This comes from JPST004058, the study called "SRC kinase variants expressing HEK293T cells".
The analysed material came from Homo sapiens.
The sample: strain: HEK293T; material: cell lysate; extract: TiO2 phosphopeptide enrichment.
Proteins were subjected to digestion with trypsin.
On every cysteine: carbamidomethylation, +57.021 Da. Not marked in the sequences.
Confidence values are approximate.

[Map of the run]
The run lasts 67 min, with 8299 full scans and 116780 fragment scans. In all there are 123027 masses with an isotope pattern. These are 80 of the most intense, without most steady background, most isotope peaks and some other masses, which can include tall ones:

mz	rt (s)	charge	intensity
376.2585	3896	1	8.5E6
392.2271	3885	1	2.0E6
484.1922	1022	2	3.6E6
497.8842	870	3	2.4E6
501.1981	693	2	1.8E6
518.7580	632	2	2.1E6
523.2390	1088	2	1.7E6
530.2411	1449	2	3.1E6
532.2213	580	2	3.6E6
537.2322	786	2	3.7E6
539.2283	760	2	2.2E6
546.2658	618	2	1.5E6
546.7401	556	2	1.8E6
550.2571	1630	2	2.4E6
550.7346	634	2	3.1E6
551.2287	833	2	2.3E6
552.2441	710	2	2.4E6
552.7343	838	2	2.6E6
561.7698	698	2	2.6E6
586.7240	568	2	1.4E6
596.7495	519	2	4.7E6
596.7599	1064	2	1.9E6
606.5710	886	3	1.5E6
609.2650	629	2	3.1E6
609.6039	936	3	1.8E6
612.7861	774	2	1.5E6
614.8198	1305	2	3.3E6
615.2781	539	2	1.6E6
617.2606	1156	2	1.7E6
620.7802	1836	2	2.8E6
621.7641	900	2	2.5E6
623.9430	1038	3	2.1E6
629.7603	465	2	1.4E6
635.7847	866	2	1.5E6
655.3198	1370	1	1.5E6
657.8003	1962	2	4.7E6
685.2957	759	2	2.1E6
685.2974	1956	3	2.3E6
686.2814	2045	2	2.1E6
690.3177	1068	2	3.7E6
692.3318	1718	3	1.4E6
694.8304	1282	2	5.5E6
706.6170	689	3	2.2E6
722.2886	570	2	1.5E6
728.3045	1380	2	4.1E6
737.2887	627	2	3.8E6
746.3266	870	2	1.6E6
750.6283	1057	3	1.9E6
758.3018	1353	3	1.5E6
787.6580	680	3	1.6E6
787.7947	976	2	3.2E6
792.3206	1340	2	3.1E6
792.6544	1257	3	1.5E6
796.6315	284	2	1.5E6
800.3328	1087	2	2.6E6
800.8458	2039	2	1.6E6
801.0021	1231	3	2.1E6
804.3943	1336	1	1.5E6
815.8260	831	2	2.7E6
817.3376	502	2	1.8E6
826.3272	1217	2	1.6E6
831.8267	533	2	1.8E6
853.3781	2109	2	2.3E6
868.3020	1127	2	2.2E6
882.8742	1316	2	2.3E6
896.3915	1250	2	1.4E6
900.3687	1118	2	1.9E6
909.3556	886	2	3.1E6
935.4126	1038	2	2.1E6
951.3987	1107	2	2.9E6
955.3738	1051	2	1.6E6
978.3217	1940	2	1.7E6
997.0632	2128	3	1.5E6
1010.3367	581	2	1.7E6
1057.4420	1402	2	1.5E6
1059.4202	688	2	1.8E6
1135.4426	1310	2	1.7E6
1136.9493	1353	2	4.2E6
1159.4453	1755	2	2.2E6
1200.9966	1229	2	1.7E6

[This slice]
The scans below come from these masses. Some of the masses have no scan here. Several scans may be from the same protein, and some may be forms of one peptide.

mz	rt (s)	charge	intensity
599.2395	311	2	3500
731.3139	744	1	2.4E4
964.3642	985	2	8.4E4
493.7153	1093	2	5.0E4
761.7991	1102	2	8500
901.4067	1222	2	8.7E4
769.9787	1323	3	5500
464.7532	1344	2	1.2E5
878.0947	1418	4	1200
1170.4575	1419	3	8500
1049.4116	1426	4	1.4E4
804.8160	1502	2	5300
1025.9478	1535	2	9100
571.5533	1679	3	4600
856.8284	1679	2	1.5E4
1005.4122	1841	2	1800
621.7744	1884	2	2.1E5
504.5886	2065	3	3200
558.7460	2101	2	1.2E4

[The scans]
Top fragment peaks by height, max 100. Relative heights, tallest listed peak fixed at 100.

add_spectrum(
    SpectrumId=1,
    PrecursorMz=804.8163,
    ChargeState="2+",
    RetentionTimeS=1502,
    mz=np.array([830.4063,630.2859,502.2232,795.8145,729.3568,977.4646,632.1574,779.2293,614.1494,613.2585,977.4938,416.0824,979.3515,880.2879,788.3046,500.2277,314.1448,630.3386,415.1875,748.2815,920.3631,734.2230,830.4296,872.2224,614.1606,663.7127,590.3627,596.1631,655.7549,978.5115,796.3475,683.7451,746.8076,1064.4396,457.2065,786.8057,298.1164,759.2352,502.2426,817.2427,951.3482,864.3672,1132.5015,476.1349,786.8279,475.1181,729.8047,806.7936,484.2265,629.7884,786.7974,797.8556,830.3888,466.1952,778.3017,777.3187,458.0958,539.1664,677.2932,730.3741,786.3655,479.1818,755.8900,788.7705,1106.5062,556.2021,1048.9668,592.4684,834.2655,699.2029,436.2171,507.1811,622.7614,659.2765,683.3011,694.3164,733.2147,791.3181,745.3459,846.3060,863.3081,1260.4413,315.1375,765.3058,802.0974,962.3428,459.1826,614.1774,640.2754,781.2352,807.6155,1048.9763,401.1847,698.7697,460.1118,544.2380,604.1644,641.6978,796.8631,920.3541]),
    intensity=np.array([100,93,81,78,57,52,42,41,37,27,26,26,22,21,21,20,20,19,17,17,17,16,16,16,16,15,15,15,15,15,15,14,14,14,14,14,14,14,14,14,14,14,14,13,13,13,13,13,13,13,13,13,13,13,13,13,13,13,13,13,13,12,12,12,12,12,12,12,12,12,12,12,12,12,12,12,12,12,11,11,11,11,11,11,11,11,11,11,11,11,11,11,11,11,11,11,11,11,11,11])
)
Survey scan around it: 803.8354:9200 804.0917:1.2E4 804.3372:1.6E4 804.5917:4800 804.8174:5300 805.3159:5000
Ion assignments: y3 +TGH (314.1448) | y4 +T (415.1875) | y5 +S (502.2232) | y6 +Q (630.2859) | y7 +V (729.3568) | y8 +T (830.4063) | y9 +F (977.4646) | y10 +E (1106.5062) | y13++ +GDS (683.3011) | b3 +Y(+79.97)GD (416.0824) | b5 +SE (632.1574) | b6 +F (779.2293) | b7 +T (880.2879) | b8 +V (979.3515) | y6-NH3 (613.2585) | b5-H2O (614.1494) | a5 (604.1644) | a8 (951.3482) | prec-H2O++ (795.8145)
Putative peptide: Y(+79.97)GDSEFTVQSTTGH
Confidence: confident

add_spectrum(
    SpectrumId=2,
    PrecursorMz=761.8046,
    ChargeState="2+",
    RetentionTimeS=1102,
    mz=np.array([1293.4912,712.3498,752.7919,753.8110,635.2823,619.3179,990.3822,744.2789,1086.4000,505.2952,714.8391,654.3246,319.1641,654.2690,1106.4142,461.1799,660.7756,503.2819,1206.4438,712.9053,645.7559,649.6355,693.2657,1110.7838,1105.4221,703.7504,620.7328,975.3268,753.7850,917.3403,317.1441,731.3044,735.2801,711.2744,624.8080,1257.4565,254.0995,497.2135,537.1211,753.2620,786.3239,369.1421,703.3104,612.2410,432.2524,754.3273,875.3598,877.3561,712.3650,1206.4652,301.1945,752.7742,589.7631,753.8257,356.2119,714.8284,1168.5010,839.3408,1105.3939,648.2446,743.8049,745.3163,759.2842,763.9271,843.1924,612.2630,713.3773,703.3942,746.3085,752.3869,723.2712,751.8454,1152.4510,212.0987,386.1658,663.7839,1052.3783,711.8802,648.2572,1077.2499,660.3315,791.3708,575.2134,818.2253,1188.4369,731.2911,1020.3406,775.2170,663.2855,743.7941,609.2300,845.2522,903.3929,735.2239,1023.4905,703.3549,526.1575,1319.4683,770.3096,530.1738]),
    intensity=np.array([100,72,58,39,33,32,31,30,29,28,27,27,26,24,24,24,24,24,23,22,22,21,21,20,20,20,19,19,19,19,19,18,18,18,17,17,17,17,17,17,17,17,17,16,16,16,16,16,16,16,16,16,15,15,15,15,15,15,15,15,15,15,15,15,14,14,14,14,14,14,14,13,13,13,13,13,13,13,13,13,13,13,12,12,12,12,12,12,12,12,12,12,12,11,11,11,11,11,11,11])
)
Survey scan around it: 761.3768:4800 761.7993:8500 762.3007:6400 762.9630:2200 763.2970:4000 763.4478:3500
Ion assignments: y3 +DGK (319.1641) | y4 +L (432.2524) | y5 +A (503.2819) | y6 +Y(+79.97) (746.3085) | y7 +E (875.3598) | y8 +D (990.3822) | y9 +D (1105.4221) | y10 +T (1206.4652) | y11 +S (1293.4912) | y12++ +Q (711.2744) | b3 +TQS (317.1441) | b6 +TDD (648.2446) | b11 (1319.4683) | y10-H2O (1188.4369) | b7-H2O (759.2842) | prec-H2O++ (752.7919)
Putative peptide: TQSTDDEY(+79.97)ALDGK
Confidence: confident

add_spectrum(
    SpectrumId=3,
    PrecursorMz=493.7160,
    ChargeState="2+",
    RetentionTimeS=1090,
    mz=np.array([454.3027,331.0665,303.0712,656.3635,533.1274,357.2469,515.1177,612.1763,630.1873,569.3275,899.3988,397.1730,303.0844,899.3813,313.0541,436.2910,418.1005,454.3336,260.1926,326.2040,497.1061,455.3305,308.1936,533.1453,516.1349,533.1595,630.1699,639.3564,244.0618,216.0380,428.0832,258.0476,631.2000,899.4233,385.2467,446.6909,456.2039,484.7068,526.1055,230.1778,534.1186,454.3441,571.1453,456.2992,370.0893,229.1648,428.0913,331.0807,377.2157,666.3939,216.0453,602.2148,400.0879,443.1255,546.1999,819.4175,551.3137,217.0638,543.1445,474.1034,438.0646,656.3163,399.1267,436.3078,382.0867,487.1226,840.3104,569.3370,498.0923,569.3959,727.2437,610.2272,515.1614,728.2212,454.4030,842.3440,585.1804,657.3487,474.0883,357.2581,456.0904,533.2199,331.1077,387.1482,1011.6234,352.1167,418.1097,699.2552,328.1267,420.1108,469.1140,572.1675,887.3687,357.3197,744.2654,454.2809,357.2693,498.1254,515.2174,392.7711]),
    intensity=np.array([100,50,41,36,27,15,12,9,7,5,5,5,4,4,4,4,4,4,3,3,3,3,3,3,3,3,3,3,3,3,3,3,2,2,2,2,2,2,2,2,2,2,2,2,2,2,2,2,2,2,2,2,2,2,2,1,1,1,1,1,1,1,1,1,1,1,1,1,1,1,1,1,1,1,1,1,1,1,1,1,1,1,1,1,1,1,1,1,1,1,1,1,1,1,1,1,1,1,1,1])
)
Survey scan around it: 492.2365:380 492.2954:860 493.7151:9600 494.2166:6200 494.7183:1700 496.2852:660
Ion assignments: y2 +LK (260.1926) | y3 +P (357.2469) | y4 +P (454.3027) | y5 +D (569.3275) | y6 +S (656.3635) | y7 +Y(+79.97) (899.3988) | b2 +SY(+79.97) (331.0665) | b3 +S (418.1005) | b4 +D (533.1274) | b5 +P (630.1873) | b6 +P (727.2437) | b7 +L (840.3104) | y4-H2O (436.2910) | y5-H2O (551.3137) | b2-H2O (313.0541) | b3-H2O (400.0879) | b4-H2O (515.1177) | b5-H2O (612.1763) | a2 (303.0712) | prec-H2O++ (484.7068) | internal-SDPP (397.1730) | internal-Y(+79.97)SDP (543.1445)
Putative peptide: SY(+79.97)SDPPLK
Confidence: confident

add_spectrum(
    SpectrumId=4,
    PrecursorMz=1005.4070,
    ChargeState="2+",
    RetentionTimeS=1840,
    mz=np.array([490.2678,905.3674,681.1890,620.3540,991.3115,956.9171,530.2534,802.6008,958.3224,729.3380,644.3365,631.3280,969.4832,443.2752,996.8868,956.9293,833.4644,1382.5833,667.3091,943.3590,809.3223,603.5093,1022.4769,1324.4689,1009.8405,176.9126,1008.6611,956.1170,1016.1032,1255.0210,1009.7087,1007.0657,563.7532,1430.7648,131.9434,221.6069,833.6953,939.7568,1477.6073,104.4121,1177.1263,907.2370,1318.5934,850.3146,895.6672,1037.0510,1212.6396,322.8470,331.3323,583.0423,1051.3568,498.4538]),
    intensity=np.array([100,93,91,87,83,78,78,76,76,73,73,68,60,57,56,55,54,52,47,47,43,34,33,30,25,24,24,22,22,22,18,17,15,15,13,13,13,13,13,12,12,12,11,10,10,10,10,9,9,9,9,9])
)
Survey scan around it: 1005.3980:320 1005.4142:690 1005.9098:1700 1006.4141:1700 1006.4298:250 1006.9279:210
Ion assignments: y4 (490.2678) | y6 +GP (644.3365) | y9 +PPM (969.4832) | b6 (530.2534) | y12-H3PO4 (1382.5833) | b9-H3PO4 (943.3590) | prec-NH3++ (996.8868)
Putative peptide: SNSGLATY(+79.97)S(+79.97)PPMGPVSER
Confidence: possible
Runners-up: SNSGLAT(+79.97)YS(+79.97)PPMGPVSER (unlikely)

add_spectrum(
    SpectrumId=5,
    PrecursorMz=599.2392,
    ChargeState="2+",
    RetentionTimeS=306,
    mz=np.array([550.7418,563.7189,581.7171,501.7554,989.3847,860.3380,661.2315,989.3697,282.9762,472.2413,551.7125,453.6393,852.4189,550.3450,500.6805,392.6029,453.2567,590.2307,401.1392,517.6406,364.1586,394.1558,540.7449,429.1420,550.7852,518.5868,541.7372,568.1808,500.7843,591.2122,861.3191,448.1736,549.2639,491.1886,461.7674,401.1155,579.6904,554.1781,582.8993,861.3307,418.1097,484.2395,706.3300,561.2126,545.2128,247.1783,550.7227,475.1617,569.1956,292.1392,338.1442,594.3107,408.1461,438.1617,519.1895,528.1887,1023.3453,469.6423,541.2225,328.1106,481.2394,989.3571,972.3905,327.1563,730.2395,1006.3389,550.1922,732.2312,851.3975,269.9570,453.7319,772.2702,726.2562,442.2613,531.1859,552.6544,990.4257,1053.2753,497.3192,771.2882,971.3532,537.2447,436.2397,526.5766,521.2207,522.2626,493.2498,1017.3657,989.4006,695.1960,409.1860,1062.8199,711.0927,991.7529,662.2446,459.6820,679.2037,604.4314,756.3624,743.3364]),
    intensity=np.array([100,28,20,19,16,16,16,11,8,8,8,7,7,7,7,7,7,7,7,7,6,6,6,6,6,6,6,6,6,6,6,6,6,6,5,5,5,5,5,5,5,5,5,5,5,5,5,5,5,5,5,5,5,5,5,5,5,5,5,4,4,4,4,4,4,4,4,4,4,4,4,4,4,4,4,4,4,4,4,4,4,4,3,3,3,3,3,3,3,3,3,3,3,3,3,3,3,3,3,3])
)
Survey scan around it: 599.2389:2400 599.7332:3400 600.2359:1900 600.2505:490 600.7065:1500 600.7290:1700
Ion assignments: y3 +GY(+79.97)R (475.1617) | y5 +DA (661.2315) | y7 +AQ (860.3380) | y8 +E (989.3697) | y9++ +H (563.7189) | b3 +AHE (338.1442) | b4 +A (409.1860) | b5 +Q (537.2447) | b9 (1023.3453) | y2-NH3 (401.1155) | y6-H2O (771.2882) | y6-NH3 (772.2702) | y8-H2O (971.3532) | b9-NH3 (1006.3389) | prec-H2O++ (590.2307)
Putative peptide: AHEAQDAGY(+79.97)R
Confidence: confident

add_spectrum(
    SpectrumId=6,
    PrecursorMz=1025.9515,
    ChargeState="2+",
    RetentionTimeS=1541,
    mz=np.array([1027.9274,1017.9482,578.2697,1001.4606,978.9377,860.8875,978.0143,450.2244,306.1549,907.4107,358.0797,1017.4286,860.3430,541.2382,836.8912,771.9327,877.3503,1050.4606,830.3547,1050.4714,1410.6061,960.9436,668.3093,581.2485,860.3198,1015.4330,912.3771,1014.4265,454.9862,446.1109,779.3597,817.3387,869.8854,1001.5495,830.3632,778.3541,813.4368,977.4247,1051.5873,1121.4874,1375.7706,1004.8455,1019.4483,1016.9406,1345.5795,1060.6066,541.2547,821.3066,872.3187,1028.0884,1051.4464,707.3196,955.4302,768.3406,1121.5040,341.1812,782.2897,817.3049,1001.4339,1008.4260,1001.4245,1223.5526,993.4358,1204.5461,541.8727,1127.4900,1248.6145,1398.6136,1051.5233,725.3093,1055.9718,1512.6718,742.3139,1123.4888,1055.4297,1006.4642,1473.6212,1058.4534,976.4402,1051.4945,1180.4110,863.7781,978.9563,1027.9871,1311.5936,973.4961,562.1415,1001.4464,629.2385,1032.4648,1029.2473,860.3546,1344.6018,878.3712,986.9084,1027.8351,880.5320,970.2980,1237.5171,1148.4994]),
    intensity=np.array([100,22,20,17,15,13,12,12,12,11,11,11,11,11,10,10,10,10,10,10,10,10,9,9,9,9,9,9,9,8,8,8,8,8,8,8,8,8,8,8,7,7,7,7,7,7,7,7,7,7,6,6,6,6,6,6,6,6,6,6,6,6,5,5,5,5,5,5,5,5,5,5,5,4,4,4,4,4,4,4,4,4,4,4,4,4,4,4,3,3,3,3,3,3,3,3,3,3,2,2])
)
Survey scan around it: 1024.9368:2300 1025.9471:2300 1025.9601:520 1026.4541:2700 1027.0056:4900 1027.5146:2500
Ion assignments: y2 +MR (306.1549) | y5 +QSG (578.2697) | y6 +E (707.3196) | y7 +A (778.3541) | y9 +SQ (993.4358) | y10 +G (1050.4606) | y11 +A (1121.5040) | y16++ (877.3503) | b4 (541.2382) | b6 +NS (742.3139) | b9 +STA (1001.4339) | b10 +G (1058.4534) | b13 +SQA (1344.6018) | b14 +E (1473.6212) | y10-H2O (1032.4648) | y12-H2O (1204.5461) | b8-H2O (912.3771) | b11-H2O (1127.4900) | prec-H2O++ (1016.9406) | prec-NH3++ (1017.4286)
Putative peptide: ALIY(+79.97)NSSTAGSQAEQSGMR
Confidence: confident

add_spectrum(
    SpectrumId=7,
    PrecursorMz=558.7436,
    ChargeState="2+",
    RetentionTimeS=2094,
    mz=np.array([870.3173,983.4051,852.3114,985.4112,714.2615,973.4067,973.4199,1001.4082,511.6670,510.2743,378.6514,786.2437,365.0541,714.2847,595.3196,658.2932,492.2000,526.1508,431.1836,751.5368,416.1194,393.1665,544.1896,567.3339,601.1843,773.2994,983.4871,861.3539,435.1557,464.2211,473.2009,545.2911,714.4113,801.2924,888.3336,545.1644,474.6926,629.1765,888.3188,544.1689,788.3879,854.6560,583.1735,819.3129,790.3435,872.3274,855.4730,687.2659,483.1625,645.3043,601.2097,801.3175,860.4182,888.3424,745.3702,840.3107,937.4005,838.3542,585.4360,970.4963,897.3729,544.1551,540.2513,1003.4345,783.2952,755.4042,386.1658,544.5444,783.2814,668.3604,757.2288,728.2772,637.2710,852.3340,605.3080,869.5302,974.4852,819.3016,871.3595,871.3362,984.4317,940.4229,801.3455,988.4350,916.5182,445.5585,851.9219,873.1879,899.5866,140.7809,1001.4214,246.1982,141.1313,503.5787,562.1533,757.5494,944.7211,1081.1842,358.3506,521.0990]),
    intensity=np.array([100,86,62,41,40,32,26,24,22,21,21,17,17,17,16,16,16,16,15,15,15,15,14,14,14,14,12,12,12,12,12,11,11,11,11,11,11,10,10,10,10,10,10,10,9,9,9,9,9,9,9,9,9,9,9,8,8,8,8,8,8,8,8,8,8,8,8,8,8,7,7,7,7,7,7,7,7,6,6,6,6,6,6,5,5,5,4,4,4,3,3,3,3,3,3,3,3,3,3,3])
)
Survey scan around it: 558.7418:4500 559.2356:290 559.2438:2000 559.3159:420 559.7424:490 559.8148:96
Ion assignments: b3 +Y(+79.97)YH (544.1551) | b4 +G (601.1843) | b5 +L (714.2615) | b6 +S (801.2924) | b7 +S (888.3336) | b8 +L (1001.4082) | b3-H2O (526.1508) | b4-H2O (583.1735) | b6-H2O (783.2814) | b7-H2O (870.3173) | b8-H2O (983.4051) | b8-H2O++ (492.2000) | a6 (773.2994) | a8 (973.4199)
Putative peptide: Y(+79.97)YHGLSSLP
Confidence: possible
Runners-up: YY(+79.97)HGLSSLP (possible)

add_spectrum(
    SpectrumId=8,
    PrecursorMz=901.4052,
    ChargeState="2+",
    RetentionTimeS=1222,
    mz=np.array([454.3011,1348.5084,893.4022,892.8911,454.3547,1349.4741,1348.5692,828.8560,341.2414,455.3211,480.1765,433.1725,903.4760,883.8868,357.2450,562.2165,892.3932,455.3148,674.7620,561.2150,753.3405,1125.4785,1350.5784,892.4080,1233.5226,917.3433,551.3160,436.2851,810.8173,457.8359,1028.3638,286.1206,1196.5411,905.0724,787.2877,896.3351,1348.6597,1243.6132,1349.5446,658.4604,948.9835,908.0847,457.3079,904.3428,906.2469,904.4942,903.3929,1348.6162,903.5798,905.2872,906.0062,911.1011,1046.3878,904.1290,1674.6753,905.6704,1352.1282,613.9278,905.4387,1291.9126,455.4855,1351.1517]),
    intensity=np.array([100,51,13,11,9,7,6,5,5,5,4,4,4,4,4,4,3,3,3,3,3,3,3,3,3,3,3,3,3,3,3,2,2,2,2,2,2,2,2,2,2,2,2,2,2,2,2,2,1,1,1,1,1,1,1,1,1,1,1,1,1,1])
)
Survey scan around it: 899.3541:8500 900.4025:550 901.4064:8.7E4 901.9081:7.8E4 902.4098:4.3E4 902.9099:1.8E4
Ion assignments: y3 +PLK (357.2450) | y4 +P (454.3011) | b5 (561.2150) | b11 (1348.5084) | b11++ (674.7620) | y5-H2O (551.3160) | y9-NH3 (1125.4785) | prec-H2O++ (892.3932) | prec-NH3++ (892.8911)
Putative peptide: SSQEEVRSY(+79.97)SDPPLK
Confidence: possible
Runners-up: SSQEEVRSYS(+79.97)DPPLK (unlikely); SSQEEVRS(+79.97)YSDPPLK (unlikely)

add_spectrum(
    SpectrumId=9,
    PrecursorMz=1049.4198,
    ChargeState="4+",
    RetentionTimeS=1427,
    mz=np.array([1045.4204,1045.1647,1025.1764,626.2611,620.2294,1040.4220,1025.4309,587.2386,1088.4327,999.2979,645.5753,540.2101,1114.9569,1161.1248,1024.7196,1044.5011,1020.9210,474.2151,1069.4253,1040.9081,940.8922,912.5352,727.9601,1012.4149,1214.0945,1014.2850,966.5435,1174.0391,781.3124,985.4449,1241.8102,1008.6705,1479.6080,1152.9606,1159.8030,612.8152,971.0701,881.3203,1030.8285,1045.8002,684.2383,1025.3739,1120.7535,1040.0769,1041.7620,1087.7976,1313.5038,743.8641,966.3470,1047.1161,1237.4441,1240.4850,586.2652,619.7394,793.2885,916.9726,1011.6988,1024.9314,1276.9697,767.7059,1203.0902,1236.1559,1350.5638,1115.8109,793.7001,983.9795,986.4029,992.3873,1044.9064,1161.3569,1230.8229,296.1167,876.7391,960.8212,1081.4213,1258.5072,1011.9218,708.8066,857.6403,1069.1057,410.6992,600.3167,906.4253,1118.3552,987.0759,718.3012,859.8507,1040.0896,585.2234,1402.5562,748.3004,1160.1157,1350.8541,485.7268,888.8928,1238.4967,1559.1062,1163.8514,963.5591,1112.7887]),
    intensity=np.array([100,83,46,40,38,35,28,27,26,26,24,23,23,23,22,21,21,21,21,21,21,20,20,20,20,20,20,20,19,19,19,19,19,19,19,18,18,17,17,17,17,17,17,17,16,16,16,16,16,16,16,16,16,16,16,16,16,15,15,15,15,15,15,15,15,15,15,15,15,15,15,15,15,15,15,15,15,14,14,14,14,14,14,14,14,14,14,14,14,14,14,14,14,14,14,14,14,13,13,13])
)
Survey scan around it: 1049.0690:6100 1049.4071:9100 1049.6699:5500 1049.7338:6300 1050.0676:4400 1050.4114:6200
Ion assignments: none
Putative peptide: no peptide assigned

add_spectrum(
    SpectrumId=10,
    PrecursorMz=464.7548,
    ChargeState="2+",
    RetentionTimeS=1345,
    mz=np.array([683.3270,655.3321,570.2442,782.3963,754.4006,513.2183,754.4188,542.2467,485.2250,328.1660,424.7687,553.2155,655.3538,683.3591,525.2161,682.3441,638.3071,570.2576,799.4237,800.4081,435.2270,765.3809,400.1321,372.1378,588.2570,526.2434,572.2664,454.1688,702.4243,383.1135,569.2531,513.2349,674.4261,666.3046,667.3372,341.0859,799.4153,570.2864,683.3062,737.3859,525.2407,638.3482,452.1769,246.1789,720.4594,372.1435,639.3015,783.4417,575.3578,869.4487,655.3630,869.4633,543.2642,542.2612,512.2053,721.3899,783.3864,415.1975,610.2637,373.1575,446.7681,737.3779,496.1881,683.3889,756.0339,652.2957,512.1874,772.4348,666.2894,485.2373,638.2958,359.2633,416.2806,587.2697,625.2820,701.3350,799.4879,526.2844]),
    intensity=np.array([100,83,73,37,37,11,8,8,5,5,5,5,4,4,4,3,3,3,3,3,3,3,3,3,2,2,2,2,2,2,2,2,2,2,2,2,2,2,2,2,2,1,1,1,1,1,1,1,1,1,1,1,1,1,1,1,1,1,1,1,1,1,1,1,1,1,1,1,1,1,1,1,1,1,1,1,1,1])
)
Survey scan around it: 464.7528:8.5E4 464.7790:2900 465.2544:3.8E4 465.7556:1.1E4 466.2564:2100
Ion assignments: y2 +VK (246.1789) | y3 +I (359.2633) | y4 +G (416.2806) | b2 +RY(+79.97) (400.1321) | b3 +I (513.2183) | b4 +G (570.2442) | b5 +I (683.3270) | b6 +V (782.3963) | b2-NH3 (383.1135) | b3-NH3 (496.1881) | b4-NH3 (553.2155) | b5-NH3 (666.3046) | b6-NH3 (765.3809) | a2 (372.1435) | a3 (485.2250) | a4 (542.2467) | a5 (655.3321) | a6 (754.4006)
Putative peptide: RY(+79.97)IGIVK
Confidence: confident

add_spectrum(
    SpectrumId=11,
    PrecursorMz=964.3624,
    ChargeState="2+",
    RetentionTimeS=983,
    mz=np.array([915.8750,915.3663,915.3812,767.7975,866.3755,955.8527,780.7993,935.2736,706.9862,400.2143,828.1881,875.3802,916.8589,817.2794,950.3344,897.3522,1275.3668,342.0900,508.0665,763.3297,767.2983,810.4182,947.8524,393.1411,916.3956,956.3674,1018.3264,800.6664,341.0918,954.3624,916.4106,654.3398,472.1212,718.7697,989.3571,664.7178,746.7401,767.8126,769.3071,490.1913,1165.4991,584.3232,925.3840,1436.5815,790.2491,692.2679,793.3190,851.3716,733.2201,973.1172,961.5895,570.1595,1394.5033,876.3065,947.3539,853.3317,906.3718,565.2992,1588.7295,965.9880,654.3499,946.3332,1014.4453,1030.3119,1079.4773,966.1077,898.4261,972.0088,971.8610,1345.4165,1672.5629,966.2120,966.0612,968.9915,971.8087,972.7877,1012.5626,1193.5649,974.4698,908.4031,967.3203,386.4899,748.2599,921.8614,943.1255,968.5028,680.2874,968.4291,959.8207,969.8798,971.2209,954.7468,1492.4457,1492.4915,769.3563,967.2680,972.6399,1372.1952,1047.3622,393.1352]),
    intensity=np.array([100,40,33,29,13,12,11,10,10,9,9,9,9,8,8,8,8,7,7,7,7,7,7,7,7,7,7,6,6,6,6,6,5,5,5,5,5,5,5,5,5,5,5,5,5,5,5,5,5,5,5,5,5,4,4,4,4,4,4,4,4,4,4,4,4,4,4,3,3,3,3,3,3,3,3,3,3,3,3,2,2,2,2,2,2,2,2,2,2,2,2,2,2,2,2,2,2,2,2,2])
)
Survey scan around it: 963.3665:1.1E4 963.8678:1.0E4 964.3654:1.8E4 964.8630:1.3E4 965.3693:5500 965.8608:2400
Ion assignments: y6 (654.3499) | y8 +DE (898.4261) | b8 (1030.3119) | b11 +DEA (1345.4165) | b12 +F (1492.4915) | b12++ (746.7401) | y5-H2O (565.2992) | b9-H3PO4 (1047.3622) | b12-H3PO4 (1394.5033) | prec-H3PO4++ (915.3663) | prec-NH3++ (955.8527)
Putative peptide: RTHS(+79.97)DAS(+79.97)DDEAFTTSK
Confidence: possible
Runners-up: RT(+79.97)HSDAS(+79.97)DDEAFTTSK (unlikely); RT(+79.97)HS(+79.97)DASDDEAFTTSK (unlikely)

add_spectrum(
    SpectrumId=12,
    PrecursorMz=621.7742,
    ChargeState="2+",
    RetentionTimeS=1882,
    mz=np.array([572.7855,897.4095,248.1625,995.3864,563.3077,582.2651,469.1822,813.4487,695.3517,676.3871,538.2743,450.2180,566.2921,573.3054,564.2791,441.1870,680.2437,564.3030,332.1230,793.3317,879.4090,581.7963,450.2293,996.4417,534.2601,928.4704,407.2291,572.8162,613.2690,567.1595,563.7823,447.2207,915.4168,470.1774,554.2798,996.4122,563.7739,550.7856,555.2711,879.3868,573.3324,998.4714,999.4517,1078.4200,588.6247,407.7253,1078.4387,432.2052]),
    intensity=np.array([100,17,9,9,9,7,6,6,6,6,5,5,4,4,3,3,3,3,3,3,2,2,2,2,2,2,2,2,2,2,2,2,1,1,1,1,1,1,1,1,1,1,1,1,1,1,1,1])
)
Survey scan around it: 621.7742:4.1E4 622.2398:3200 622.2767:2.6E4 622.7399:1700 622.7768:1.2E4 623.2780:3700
Ion assignments: y2 +TK (248.1625) | y4 +SD (450.2180) | y5 +I (563.3077) | y6 +L (676.3871) | y7 +H (813.4487) | y7++ (407.2291) | y8 +D (928.4704) | y9++ +F (538.2743) | b4 (567.1595) | b5 +L (680.2437) | b6 +I (793.3317) | b8 +SD (995.3864) | y4-H2O (432.2052) | b3-H3PO4 (332.1230) | b4-H3PO4 (469.1822) | b5-H3PO4 (582.2651) | b6-H3PO4 (695.3517) | b8-H3PO4 (897.4095) | b9-H3PO4 (998.4714) | b9-H2O (1078.4200) | prec-H3PO4++ (572.7855) | prec-NH3++ (613.2690)
Putative peptide: S(+79.97)FDHLISDTK
Confidence: confident

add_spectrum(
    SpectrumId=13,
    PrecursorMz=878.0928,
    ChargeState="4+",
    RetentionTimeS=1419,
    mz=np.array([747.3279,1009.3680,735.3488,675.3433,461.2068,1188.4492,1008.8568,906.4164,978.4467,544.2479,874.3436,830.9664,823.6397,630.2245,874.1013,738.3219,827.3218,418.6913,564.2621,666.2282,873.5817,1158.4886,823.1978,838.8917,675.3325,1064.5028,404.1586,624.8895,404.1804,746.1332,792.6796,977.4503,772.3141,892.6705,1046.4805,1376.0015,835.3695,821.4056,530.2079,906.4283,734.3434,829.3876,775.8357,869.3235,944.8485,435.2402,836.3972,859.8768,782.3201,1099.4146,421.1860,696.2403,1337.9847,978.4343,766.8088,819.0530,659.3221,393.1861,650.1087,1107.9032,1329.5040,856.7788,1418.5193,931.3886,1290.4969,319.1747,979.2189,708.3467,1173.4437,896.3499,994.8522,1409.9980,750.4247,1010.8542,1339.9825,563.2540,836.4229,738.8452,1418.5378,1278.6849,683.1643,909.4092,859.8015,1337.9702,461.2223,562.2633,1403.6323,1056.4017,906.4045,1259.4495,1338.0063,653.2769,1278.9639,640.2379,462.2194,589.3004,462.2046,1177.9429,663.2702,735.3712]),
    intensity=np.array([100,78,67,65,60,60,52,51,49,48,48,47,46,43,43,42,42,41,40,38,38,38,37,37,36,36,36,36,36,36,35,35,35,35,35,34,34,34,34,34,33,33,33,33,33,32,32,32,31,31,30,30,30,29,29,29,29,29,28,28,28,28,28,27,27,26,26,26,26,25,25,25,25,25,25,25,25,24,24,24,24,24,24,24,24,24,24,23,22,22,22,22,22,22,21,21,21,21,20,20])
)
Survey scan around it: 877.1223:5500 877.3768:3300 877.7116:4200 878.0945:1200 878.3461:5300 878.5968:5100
Ion assignments: y4 (461.2068) | y5 +T (562.2633) | y6 +I (675.3433) | y7 +C (835.3695) | y8 +A (906.4045) | y9 +A (977.4503) | y14++ (747.3279) | y26+++ (1056.4017) | b15++ (944.8485) | b15+++ (630.2245) | b16++ +Q (1008.8568) | b18++ +PT (1107.9032) | b23++ (1338.0063) | y5-H2O (544.2479) | y14-H2O++ (738.3219) | b5-H2O (462.2046) | b18-NH3++ (1099.4146) | b20-H2O++ (1177.9429) | b23-NH3++ (1329.5040) | prec-H2O++++ (873.5817) | internal-TCAA (404.1586)
Putative peptide: AAEAHVDAHY(+79.97)Y(+79.97)EQNEQPTGTCAACITGDNR
Confidence: probable

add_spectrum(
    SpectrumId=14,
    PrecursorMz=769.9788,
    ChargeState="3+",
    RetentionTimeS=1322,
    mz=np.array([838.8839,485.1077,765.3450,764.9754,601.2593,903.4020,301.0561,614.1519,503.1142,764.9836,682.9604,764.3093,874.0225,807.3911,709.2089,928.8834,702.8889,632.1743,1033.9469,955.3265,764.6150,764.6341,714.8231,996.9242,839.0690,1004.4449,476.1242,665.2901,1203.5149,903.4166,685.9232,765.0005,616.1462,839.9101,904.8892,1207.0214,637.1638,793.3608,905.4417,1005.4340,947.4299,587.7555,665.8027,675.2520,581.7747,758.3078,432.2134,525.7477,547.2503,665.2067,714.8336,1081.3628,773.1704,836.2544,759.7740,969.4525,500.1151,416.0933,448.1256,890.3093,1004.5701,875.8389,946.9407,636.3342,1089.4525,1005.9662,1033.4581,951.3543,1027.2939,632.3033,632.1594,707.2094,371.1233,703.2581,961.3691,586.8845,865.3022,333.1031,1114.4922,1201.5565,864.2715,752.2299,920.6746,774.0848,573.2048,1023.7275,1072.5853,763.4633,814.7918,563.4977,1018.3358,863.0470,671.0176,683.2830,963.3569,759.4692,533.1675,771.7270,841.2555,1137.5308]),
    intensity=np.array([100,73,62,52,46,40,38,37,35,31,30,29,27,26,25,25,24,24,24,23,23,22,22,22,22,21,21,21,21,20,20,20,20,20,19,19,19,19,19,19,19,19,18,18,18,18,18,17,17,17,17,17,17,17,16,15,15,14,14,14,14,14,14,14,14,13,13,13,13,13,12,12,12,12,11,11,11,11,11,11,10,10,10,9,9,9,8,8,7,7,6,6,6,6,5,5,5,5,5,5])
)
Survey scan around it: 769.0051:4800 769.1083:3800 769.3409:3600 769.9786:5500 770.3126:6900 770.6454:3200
Relative to scan 1, this peptide measures about 699.30 Da heavier. Recurring here: that scan's b3 and b5. Moved by the same mass: scan 1's y4 to 1114.4922 (y9 here).
Ion assignments: y9 (1114.4922) | y10++ +S (601.2593) | y11++ +Q (665.2901) | y12++ +V (714.8231) | y13++ +T (765.3450) | y14++ +F (838.8839) | y15++ +E (903.4020) | y16++ +S (946.9407) | y17++ +D (1004.4449) | b2 +Y(+79.97)G (301.0561) | b3 +D (416.0933) | b4 +S (503.1142) | b5 +E (632.1594) | b15++ (875.8389) | b4-H2O (485.1077) | b5-H2O (614.1519) | prec-NH3+++ (764.3093)
Putative peptide: Y(+79.97)GDSEFTVQSTTGHCVHM(+15.99)R
Confidence: confident

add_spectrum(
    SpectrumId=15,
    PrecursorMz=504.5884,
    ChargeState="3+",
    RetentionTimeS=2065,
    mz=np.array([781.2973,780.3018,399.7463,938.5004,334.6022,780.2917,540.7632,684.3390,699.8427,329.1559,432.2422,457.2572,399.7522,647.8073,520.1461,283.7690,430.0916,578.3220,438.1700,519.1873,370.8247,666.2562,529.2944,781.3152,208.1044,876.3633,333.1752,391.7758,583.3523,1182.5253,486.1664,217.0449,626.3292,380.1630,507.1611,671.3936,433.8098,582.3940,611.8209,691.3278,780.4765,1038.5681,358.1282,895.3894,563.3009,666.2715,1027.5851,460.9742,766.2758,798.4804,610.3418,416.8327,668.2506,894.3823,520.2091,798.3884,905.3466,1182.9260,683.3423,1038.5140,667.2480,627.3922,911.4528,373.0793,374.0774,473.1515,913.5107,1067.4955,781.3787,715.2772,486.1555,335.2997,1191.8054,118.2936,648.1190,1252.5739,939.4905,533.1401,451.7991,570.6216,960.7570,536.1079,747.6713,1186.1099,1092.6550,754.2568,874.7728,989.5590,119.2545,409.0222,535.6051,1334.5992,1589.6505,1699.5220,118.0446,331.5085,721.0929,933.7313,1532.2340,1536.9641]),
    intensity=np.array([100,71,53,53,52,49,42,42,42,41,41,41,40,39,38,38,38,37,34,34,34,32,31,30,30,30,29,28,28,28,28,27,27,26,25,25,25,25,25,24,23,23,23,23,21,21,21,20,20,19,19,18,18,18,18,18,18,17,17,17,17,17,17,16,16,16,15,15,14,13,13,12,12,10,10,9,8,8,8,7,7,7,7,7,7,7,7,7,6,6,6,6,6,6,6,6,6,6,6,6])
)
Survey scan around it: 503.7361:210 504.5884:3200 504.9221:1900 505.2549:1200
Ion assignments: y3 +DAK (333.1752) | y4 +V (432.2422) | y5 +P (529.2944) | y7 +LR (798.4804) | y7++ (399.7463) | y8 +D (913.5107) | y8++ (457.2572) | y10++ +EL (578.3220) | y11++ +Y(+79.97) (699.8427) | b3 +IY(+79.97)E (486.1664) | b8++ (540.7632) | b10++ +VD (647.8073) | y7-H2O (780.4765) | y11-NH3++ (691.3278)
Putative peptide: IY(+79.97)ELDLRPVDAK
Confidence: confident

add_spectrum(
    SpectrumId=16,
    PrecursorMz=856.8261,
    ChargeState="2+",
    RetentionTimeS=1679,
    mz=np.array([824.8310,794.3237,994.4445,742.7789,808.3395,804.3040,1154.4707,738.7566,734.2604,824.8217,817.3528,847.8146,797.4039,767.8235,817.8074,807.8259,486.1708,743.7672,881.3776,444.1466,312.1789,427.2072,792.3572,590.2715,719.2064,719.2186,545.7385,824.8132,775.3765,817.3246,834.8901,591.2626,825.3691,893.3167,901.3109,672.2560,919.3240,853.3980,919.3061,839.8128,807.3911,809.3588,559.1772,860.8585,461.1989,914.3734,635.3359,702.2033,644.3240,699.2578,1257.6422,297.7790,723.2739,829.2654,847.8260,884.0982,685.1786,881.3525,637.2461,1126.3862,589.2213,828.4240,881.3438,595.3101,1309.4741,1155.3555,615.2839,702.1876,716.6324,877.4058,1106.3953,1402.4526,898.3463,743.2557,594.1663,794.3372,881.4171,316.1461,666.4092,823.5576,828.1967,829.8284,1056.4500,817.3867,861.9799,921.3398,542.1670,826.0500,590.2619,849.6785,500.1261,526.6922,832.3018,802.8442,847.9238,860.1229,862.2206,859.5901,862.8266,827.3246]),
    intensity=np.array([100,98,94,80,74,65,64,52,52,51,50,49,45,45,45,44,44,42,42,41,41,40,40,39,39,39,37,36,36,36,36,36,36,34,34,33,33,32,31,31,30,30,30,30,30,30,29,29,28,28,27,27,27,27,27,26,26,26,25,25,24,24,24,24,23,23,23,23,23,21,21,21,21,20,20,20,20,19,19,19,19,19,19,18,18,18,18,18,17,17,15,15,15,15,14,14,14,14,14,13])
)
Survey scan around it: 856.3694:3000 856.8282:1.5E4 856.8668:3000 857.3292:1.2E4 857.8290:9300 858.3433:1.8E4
Ion assignments: y2 +HR (312.1789) | y3 +D (427.2072) | y4 +Y (590.2715) | y6 +GM(+15.99) (794.3237) | y7 +S (881.3525) | y8 +L (994.4445) | y9 +C (1154.4707) | y10++ +Y(+79.97) (699.2578) | y11++ +S (742.7789) | b3 +DLS (316.1461) | b4 +Y(+79.97) (559.1772) | b5 +C (719.2064) | b6 +L (832.3018) | b7 +S (919.3240) | y11-NH3++ (734.2604) | b7-H2O (901.3109) | a6 (804.3040) | prec-H3PO4++ (807.8259) | prec-CH4SO++ (824.8310) | prec-H2O++ (847.8260)
Putative peptide: DLSY(+79.97)CLSGM(+15.99)YDHR
Confidence: confident

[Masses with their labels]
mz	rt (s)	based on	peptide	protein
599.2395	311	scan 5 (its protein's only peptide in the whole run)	AHEAQDAGY(+79.97)R	PPP3CA (or a close relative) (rests on one peptide)
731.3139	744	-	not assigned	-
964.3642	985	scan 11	RTHS(+79.97)DAS(+79.97)DDEAFTTSK (site uncertain)	ARHGAP5
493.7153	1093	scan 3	SY(+79.97)SDPPLK	HNRNPF
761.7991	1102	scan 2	TQSTDDEY(+79.97)ALDGK	ARHGAP5
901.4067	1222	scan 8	SSQEEVRSY(+79.97)SDPPLK (only a guess)	HNRNPF, if the peptide is right
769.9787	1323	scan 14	Y(+79.97)GDSEFTVQSTTGHCVHM(+15.99)R	HNRNPF
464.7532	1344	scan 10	RY(+79.97)IGIVK	HNRNPF
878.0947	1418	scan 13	AAEAHVDAHY(+79.97)Y(+79.97)EQNEQPTGTCAACITGDNR	ADK
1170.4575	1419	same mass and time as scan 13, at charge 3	AAEAHVDAHY(+79.97)Y(+79.97)EQNEQPTGTCAACITGDNR	ADK
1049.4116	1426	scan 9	not assigned	-
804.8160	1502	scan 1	Y(+79.97)GDSEFTVQSTTGH	HNRNPF
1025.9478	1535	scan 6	ALIY(+79.97)NSSTAGSQAEQSGMR	PLEKHA7
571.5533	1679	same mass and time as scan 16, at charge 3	DLSY(+79.97)CLSGM(+15.99)YDHR	HNRNPF
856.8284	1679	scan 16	DLSY(+79.97)CLSGM(+15.99)YDHR	HNRNPF
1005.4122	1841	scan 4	SNSGLATY(+79.97)S(+79.97)PPMGPVSER (only a guess)	NF1, if the peptide is right
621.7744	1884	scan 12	S(+79.97)FDHLISDTK	NF1
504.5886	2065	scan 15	IY(+79.97)ELDLRPVDAK	ARHGAP5
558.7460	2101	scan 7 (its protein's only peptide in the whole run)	Y(+79.97)YHGLSSLP (site uncertain)	CHCHD10 (rests on one peptide)

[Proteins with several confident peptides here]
- Scans 1, 3, 10, 14 and 16: 5 peptides of Heterogeneous nuclear ribonucleoprotein F (HNRNPF, P52597). These scans cover residues 193-200, 218-224 and 263-294 of its 415 residues. Scan 8 may belong here too.
- Scans 2, 11 and 15: 3 peptides of Rho GTPase-activating protein 5 (ARHGAP5, Q13017). These scans cover residues 616-640 and 1170-1185 of its 1502 residues.